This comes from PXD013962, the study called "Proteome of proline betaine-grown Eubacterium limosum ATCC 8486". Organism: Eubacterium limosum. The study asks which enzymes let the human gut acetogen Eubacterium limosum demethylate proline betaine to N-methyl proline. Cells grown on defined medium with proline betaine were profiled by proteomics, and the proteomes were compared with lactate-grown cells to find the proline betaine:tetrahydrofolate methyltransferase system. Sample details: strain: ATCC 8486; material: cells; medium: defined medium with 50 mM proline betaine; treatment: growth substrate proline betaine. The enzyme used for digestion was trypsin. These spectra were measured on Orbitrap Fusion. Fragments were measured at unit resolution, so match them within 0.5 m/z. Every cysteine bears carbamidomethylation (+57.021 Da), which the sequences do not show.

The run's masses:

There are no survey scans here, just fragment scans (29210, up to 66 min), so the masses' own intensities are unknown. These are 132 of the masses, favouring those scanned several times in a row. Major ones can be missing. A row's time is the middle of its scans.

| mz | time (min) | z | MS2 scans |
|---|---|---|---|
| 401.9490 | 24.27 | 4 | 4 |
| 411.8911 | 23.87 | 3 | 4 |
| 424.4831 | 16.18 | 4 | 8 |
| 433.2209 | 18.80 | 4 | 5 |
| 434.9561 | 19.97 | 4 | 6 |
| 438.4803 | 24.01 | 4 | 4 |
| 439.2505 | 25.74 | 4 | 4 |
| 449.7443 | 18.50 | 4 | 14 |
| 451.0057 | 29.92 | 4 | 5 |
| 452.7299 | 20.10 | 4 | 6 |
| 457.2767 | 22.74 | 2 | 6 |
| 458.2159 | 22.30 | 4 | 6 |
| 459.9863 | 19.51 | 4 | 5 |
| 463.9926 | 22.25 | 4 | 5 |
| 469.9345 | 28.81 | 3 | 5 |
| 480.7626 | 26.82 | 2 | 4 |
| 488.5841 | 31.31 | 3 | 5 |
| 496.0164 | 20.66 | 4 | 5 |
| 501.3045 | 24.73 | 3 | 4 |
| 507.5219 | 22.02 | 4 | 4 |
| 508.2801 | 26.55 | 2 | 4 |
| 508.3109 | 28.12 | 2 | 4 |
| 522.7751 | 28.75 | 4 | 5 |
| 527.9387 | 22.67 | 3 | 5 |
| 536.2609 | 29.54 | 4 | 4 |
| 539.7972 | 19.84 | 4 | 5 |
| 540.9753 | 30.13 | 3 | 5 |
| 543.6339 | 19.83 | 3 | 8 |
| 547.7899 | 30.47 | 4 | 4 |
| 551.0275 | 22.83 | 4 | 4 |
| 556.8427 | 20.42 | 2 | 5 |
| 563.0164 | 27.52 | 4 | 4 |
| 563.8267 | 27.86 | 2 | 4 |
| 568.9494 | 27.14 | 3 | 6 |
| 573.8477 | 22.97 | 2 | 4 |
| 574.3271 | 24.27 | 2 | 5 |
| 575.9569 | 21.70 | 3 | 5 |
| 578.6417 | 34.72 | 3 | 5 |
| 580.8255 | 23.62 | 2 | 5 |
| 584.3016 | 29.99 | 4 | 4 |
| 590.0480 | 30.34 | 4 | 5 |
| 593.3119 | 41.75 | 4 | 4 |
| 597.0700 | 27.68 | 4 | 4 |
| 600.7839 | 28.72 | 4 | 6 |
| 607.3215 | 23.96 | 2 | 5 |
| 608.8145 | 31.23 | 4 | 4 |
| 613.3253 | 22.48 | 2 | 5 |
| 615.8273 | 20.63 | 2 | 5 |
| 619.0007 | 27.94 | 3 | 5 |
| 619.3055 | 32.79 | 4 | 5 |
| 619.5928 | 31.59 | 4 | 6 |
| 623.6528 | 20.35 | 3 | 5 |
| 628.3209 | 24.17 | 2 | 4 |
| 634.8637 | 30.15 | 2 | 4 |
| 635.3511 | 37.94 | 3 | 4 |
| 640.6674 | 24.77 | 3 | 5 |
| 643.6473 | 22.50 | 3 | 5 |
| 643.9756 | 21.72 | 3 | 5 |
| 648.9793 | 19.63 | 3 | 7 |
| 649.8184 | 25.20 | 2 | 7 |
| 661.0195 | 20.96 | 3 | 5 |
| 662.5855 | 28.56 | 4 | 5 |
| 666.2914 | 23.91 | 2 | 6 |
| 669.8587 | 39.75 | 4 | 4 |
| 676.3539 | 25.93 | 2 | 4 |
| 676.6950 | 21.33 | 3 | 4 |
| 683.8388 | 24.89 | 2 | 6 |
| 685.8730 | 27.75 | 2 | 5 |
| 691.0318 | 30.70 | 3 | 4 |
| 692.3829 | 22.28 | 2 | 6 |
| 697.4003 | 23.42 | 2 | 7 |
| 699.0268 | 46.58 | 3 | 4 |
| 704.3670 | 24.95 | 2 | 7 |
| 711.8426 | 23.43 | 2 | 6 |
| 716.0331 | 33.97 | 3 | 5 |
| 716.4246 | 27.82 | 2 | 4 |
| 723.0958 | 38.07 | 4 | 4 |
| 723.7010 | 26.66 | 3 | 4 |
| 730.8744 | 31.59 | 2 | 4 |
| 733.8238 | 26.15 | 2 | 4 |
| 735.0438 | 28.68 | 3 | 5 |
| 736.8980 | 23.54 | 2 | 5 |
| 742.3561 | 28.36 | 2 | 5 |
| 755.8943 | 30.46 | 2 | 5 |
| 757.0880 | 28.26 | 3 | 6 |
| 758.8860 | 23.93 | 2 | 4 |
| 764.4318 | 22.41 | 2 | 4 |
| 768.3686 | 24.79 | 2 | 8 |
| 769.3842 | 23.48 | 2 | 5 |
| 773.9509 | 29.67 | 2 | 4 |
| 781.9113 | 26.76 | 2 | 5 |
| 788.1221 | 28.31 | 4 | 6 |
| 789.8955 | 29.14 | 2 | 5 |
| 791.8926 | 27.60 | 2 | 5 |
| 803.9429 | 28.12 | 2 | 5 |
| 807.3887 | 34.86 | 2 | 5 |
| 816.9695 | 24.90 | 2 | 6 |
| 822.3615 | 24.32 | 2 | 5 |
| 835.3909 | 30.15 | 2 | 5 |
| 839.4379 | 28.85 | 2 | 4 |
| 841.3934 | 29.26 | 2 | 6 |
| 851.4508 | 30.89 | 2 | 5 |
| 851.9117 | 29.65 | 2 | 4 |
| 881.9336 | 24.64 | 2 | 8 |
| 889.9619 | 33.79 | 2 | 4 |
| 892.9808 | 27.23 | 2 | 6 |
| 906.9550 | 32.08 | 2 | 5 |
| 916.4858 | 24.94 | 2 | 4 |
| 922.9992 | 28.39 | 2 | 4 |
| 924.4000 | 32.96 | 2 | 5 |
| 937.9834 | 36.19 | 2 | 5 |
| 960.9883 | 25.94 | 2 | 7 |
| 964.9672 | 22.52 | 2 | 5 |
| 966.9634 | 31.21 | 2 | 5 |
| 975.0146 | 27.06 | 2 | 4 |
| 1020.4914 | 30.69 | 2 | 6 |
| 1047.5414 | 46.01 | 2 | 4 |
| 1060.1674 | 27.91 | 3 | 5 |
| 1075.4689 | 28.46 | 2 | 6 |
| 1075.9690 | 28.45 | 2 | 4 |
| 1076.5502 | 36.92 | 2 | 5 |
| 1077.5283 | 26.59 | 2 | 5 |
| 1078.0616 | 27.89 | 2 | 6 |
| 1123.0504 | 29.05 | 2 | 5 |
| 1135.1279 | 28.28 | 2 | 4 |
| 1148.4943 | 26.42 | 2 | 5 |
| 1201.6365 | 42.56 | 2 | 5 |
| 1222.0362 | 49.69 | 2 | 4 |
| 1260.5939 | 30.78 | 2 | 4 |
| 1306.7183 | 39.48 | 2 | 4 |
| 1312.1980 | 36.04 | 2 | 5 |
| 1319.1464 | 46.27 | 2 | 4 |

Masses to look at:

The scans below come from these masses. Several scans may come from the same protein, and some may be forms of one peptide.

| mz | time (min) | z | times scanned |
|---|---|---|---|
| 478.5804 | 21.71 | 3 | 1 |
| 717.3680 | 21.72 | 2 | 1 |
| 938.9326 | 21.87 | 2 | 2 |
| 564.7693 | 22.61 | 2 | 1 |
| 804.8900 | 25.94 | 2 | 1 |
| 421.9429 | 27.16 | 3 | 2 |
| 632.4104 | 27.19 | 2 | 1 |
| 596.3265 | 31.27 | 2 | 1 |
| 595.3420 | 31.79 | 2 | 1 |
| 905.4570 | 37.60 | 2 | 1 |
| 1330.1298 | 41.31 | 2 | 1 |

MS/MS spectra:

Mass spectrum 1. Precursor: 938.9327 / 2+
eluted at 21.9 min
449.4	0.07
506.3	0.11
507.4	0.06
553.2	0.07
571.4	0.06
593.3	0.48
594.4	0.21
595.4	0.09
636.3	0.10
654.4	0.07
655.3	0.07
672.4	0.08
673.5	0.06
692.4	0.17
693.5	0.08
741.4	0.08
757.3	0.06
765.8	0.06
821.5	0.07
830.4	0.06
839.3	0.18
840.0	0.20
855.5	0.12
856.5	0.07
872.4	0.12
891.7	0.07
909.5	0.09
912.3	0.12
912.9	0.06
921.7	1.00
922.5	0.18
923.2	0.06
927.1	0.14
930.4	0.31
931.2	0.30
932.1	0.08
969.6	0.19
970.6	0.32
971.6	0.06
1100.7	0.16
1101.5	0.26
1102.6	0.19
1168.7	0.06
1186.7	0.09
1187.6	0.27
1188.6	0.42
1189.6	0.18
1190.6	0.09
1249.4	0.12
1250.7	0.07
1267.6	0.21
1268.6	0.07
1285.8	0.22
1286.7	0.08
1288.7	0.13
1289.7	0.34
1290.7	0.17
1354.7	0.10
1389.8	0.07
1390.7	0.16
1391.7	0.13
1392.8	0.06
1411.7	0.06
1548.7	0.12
Fragment annotation: y(4)+ 449.4, y(5)+ 506.3, y(6)+ 593.3, y(7)+ 692.4, y(8)+ 855.5, y(9)+ 969.6, y(10)+ 1100.7, y(11)+ 1187.6, y(12)+ 1288.7, y(13)+ 1389.8, y(16)++ 839.3, b(6)-H2O+ 571.4, b(7)-H2O+ 672.4, b(11)-NH3+ 1168.7, b(12)-NH3+ 1267.6, b(13)-NH3+ 1354.7, b(14)-NH3+ 1411.7, y(7)+ 13C 693.5, y(8)+ 13C 856.5, b(12)-NH3+ 13C 1268.6
Call: VTEGTTTSMNYVSGSTNK
Conf.: 99%
From: Pur operon repressor (purR, A0ABT5UWQ7)

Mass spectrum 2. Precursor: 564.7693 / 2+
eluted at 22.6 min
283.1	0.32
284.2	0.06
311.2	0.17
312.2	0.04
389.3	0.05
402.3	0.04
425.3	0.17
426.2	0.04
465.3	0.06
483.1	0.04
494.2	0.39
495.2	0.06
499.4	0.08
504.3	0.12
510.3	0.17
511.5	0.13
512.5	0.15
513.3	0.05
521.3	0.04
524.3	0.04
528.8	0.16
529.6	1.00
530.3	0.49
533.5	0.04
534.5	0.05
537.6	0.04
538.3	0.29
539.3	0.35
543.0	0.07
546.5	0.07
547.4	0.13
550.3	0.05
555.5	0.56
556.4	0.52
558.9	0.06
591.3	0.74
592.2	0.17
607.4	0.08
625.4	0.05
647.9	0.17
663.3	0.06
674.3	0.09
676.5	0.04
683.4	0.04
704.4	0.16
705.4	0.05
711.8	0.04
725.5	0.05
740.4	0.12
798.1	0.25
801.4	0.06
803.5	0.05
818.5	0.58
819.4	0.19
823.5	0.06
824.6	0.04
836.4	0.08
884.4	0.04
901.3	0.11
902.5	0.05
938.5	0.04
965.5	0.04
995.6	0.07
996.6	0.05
Fragment annotation: y(3)+ 389.3, y(4)+ 504.3, y(5)+ 591.3, y(6)+ 704.4, y(7)+ 818.5, b(2)+ 311.2, b(3)+ 425.3, b(4)+ 538.3, b(5)+ 625.4, b(6)+ 740.4, y(7)-NH3+ 801.4, b(4)-NH3+ 521.3, b(5)-H2O+ 607.4, a(2)+ 283.1, a(4)+ 510.3, precursor-H2O++ 555.5, b(3)+ 13C 426.2, y(5)+ 13C 592.2, y(6)+ 13C 705.4, y(7)+ 13C 819.4
Call: YFNISDQNK
Conf.: 99%
From: RNA helicase (B2M23_07370, A0AAC9QTJ7)

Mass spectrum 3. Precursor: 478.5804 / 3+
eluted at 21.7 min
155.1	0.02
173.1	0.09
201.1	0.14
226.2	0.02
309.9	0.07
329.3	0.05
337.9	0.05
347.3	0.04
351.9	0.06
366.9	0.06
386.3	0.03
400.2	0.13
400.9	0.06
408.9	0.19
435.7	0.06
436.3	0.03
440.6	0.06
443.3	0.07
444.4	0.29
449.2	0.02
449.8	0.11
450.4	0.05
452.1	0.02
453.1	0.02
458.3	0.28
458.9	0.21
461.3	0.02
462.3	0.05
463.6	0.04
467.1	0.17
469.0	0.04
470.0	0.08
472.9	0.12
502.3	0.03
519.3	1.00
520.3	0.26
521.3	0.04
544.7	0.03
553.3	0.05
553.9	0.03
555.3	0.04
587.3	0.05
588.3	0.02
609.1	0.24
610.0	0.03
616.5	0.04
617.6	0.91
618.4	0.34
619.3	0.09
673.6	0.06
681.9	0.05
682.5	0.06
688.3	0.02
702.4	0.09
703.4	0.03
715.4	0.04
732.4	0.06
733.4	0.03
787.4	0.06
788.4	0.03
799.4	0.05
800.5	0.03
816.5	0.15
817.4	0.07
Fragment annotation: y(3)+ 347.3, y(4)+ 462.3, y(5)+ 519.3, y(6)++ 309.9, y(7)+ 732.4, y(7)++ 366.9, y(10)++ 553.3, y(11)++ 617.6, y(12)++ 681.9, b(2)+ 201.1, b(5)+ 555.3, b(6)+ 702.4, b(7)+ 816.5, b(7)++ 408.9, b(8)++ 458.3, y(5)-NH3+ 502.3, a(2)+ 173.1, precursor-H2O+++ 472.9, y(5)+ 13C 520.3, b(6)+ 13C 703.4, y(7)+ 13C 733.4, b(7)+ 13C 817.4
Call: AEKPEFNVGDTVK
Conf.: 99%
From: Large ribosomal subunit protein bL19 (rplS, A0AAC9W4M2)

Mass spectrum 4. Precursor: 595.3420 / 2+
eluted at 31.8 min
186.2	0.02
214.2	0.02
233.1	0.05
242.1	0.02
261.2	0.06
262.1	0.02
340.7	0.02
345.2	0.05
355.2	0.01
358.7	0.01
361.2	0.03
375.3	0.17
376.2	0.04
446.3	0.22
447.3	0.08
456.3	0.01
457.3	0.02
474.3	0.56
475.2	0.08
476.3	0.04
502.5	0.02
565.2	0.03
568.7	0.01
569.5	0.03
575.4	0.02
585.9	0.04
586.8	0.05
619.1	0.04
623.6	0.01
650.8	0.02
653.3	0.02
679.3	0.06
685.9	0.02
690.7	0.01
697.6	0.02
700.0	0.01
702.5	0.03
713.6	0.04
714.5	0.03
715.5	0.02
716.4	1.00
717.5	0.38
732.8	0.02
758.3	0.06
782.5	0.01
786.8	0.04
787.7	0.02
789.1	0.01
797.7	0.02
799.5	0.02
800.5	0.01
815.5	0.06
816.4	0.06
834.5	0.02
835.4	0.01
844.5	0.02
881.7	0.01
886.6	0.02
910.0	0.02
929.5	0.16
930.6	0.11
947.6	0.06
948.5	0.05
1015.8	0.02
Fragment annotation: y(6)+ 716.4, y(7)+ 815.5, y(8)+ 929.5, b(2)+ 261.2, b(3)+ 375.3, b(4)+ 474.3, b(6)+ 702.5, a(4)+ 446.3, b(3)+ 13C 376.2, b(4)+ 13C 475.2, y(6)+ 13C 717.5, y(8)+ 13C 930.6
Call: FLNVPMTVIR
Conf.: 99%
From: Pur operon repressor (purR, A0ABT5UWQ7)

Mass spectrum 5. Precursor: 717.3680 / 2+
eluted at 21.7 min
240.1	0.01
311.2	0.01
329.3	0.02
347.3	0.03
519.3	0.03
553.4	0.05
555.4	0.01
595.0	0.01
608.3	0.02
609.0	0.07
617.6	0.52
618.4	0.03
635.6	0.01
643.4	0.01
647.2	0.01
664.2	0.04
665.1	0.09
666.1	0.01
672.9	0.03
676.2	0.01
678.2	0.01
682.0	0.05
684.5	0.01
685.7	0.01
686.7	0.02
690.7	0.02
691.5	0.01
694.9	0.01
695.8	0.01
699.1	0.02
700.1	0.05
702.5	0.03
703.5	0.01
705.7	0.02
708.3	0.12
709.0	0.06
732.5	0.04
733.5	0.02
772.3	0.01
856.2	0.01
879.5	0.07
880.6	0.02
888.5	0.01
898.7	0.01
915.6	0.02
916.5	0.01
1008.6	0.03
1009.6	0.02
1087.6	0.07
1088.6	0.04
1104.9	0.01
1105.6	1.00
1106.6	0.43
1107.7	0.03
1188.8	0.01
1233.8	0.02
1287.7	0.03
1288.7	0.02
Same neutral mass as scan 3, in a different charge state and at about the same time. Shared peaks include that scan's b(6)+, y(3)+, y(5)+, y(7)+, y(10)++, y(11)++ and y(12)++.
Fragment annotation: y(3)+ 347.3, y(5)+ 519.3, y(7)+ 732.5, y(8)+ 879.5, y(9)+ 1008.6, y(10)+ 1105.6, y(10)++ 553.4, y(11)++ 617.6, y(12)++ 682.0, b(6)+ 702.5, b(8)+ 915.6, b(12)+ 1287.7, y(12)-H2O++ 672.9, precursor-H2O++ 708.3, b(6)+ 13C 703.5, y(7)+ 13C 733.5, y(8)+ 13C 880.6, b(8)+ 13C 916.5, y(9)+ 13C 1009.6, y(10)+ 13C 1106.6, b(12)+ 13C 1288.7
Call: AEKPEFNVGDTVK
Conf.: 99%
From: Large ribosomal subunit protein bL19 (rplS, A0AAC9W4M2)

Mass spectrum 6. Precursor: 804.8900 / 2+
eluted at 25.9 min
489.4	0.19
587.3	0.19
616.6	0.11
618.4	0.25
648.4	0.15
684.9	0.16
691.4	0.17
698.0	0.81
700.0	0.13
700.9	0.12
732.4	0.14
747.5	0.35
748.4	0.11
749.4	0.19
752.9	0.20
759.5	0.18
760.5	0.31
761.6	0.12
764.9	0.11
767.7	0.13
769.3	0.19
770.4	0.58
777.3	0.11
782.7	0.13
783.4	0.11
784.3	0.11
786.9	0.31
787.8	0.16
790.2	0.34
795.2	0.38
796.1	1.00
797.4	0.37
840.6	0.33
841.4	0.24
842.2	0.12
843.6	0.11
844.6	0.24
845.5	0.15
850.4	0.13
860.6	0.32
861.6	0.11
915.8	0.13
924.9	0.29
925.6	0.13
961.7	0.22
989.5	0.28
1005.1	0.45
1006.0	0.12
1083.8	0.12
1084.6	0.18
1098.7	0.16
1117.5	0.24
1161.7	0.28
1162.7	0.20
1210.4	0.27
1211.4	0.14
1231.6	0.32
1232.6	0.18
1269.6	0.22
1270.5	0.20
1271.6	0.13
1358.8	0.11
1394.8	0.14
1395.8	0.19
Fragment annotation: y(4)+ 489.4, y(5)+ 618.4, y(6)+ 747.5, y(7)+ 860.6, y(8)+ 989.5, y(9)+ 1117.5, y(10)+ 1231.6, y(11)+ 1394.8, y(11)++ 698.0, b(6)+ 749.4, b(6)-NH3+ 732.4, precursor-H2O++ 796.1, y(6)+ 13C 748.4, y(7)+ 13C 861.6, y(10)+ 13C 1232.6
Call: TLYNQELEEDNLK
Conf.: 99%
From: DUF881 domain-containing protein (PTZ04_06635, A0ABT5UQX1)

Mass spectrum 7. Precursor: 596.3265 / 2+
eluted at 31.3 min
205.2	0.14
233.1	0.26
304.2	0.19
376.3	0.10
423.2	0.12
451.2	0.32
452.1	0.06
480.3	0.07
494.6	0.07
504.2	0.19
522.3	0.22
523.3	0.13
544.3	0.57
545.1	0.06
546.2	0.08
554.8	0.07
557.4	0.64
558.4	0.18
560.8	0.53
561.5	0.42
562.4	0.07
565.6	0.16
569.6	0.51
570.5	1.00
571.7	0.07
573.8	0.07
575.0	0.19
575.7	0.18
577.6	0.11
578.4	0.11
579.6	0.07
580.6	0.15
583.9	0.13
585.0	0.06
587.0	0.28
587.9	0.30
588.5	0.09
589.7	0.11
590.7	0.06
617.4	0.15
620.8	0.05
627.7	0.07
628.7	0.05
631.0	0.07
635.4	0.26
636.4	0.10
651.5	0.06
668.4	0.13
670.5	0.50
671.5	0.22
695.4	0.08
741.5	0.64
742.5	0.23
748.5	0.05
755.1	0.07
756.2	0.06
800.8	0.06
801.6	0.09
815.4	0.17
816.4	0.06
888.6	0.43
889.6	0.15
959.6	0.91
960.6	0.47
Fragment annotation: y(5)+ 557.4, y(6)+ 670.5, y(7)+ 741.5, y(8)+ 888.6, y(9)+ 959.6, y(9)++ 480.3, b(2)+ 233.1, b(3)+ 304.2, b(4)+ 451.2, b(5)+ 522.3, b(6)+ 635.4, b(5)-H2O+ 504.2, b(6)-H2O+ 617.4, a(2)+ 205.2, a(4)+ 423.2, b(4)+ 13C 452.1, y(5)+ 13C 558.4, b(6)+ 13C 636.4, y(6)+ 13C 671.5, y(7)+ 13C 742.5, y(8)+ 13C 889.6, y(9)+ 13C 960.6
Call: TMAFAIPAIEK
Conf.: 99%
From: RNA helicase (B2M23_07370, A0AAC9QTJ7)

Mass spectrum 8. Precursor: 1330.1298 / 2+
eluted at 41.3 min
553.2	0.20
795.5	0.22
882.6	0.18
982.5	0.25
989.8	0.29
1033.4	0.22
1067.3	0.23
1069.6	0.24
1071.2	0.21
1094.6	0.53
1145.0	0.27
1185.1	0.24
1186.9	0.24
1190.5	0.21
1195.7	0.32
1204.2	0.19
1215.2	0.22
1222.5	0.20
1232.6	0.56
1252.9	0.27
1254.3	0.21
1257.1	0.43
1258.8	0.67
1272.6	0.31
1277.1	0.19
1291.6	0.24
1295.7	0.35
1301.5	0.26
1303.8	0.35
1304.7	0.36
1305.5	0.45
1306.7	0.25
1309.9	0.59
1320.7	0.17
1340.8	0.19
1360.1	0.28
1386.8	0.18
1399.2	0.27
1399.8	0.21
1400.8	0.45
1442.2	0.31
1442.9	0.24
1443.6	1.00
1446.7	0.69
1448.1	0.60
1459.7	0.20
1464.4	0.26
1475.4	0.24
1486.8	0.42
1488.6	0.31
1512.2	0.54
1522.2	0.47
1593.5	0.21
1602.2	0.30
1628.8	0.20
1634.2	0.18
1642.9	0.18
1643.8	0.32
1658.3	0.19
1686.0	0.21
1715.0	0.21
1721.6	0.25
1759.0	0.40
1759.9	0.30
Fragment annotation: y(4)+ 553.2, y(6)+ 795.5, y(9)+ 1094.6, y(12)+ 1442.9, y(14)+ 1642.9, b(13)+ 1272.6, b(14)+ 1400.8, b(9)-H2O+ 882.6
Call: AIEDEGSVVDTVGQYLDAELENYK with an M+2 precursor
Conf.: 55%
Close rivals: AIEDEGSVVDTVGQYLDAELEN[Deamidated]YK with an M+1 precursor, probability 5%
From: DUF881 domain-containing protein (PTZ04_06635, A0ABT5UQX1), if the peptide is right

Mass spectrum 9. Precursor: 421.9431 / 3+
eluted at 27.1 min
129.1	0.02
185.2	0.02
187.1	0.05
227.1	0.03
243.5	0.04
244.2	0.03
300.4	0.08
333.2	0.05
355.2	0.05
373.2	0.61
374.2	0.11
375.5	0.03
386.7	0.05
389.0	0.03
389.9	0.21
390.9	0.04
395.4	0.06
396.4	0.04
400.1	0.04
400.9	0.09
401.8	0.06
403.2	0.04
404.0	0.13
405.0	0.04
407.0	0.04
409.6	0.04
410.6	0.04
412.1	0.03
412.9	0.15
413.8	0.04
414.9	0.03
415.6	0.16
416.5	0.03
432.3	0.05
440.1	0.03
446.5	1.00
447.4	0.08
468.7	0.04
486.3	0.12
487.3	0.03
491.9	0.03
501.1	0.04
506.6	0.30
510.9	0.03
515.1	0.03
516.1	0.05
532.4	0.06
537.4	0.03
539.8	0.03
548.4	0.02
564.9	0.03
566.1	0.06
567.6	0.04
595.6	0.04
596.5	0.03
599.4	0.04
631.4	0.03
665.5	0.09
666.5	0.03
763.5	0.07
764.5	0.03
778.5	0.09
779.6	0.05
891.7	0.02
Fragment annotation: y(3)+ 373.2, y(4)+ 486.3, y(5)+ 599.4, y(5)++ 300.4, b(6)+ 665.5, b(6)++ 333.2, b(7)+ 778.5, b(7)++ 389.9, b(8)+ 891.7, b(8)++ 446.5, y(3)-H2O+ 355.2, b(5)-H2O+ 548.4, y(3)+ 13C 374.2, y(4)+ 13C 487.3, b(6)+ 13C 666.5, b(7)+ 13C 779.6
Call: KPQVLVLLPTR
Conf.: 99%
From: RNA helicase (B2M23_07370, A0AAC9QTJ7)

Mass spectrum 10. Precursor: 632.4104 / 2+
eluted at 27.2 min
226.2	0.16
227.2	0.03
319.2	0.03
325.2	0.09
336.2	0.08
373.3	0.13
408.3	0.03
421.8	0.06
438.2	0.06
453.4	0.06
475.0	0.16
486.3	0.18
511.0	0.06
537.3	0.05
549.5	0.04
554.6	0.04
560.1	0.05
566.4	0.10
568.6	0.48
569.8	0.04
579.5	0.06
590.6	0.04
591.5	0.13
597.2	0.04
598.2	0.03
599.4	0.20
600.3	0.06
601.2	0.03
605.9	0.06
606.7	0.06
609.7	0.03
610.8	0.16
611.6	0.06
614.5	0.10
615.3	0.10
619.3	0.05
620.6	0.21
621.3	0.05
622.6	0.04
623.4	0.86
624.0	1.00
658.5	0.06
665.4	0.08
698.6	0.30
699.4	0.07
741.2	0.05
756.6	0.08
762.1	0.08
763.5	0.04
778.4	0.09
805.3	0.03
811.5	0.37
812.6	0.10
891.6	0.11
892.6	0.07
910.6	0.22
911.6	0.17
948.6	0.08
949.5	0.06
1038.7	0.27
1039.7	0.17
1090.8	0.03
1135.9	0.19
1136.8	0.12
The same neutral mass as scan 9, at another charge and at about the same time. Shared peaks include scan 9's b(6)+, b(8)+, y(3)+, y(4)+ and y(5)+.
Fragment annotation: y(3)+ 373.3, y(4)+ 486.3, y(5)+ 599.4, y(6)+ 698.6, y(7)+ 811.5, y(8)+ 910.6, y(9)+ 1038.7, y(10)+ 1135.9, y(10)++ 568.6, b(2)+ 226.2, b(4)+ 453.4, b(5)+ 566.4, b(6)+ 665.4, b(8)+ 891.6, b(3)-H2O+ 336.2, b(5)-NH3+ 549.5, precursor-H2O++ 623.4, y(5)+ 13C 600.3, y(6)+ 13C 699.4, y(7)+ 13C 812.6, y(9)+ 13C 1039.7, y(10)+ 13C 1136.8
Call: KPQVLVLLPTR
Conf.: 99%
From: RNA helicase (B2M23_07370, A0AAC9QTJ7)

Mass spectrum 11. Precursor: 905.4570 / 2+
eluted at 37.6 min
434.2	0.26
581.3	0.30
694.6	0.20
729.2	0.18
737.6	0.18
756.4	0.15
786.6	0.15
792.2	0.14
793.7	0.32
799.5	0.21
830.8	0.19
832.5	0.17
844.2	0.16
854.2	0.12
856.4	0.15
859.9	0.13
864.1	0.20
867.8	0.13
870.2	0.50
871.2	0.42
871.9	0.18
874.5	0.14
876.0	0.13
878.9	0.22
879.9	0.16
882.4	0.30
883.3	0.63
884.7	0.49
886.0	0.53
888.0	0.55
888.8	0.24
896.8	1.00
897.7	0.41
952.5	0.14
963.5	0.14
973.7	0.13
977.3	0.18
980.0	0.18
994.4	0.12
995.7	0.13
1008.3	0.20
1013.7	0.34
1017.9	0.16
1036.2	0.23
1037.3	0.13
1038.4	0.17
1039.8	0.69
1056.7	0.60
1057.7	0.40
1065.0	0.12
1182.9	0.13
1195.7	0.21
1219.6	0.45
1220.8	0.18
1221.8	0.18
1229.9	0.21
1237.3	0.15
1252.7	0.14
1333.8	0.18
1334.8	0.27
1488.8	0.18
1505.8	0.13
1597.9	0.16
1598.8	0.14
Fragment annotation: y(4)+ 434.2, y(5)+ 581.3, y(9)+ 1056.7, y(10)+ 1219.6, y(11)+ 1333.8, y(13)+ 1597.9, y(13)++ 799.5, b(12)+ 1505.8, b(12)-NH3+ 1488.8, precursor-H2O++ 896.8, y(9)+ 13C 1057.7, y(10)+ 13C 1220.8, y(13)+ 13C 1598.8
Call: VLTYNYFSQLFEASK
Conf.: 99%
From: Pur operon repressor (purR, A0ABT5UWQ7)

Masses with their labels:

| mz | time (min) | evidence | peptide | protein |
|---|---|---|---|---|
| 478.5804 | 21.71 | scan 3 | AEKPEFNVGDTVK | rplS |
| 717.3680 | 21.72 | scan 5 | AEKPEFNVGDTVK | rplS |
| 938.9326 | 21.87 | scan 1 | VTEGTTTSMNYVSGSTNK | purR |
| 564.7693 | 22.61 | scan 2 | YFNISDQNK | RNA helicase (A0AAC9QTJ7) |
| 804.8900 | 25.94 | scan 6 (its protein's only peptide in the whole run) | TLYNQELEEDNLK | DUF881 domain-containing protein (A0ABT5UQX1) (rests on one peptide) |
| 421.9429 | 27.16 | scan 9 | KPQVLVLLPTR | RNA helicase (A0AAC9QTJ7) |
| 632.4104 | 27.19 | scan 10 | KPQVLVLLPTR | RNA helicase (A0AAC9QTJ7) |
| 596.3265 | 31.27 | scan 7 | TMAFAIPAIEK | RNA helicase (A0AAC9QTJ7) |
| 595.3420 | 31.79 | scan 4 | FLNVPMTVIR | purR |
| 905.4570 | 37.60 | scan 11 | VLTYNYFSQLFEASK | purR |
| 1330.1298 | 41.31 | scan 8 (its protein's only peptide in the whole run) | AIEDEGSVVDTVGQYLDAELENYK with an M+2 precursor (uncertain) | DUF881 domain-containing protein (A0ABT5UQX1), if the peptide is right (rests on one peptide) |

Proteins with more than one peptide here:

- Scans 1, 4 and 11: 3 peptides of Pur operon repressor (purR, A0ABT5UWQ7). These scans cover residues 21-35, 149-158 and 163-180 of its 267 residues.
- Scans 2, 7, 9 and 10: 3 peptides of RNA helicase (B2M23_07370, A0AAC9QTJ7). These scans cover residues 52-62, 69-79 and 219-227 of its 547 residues.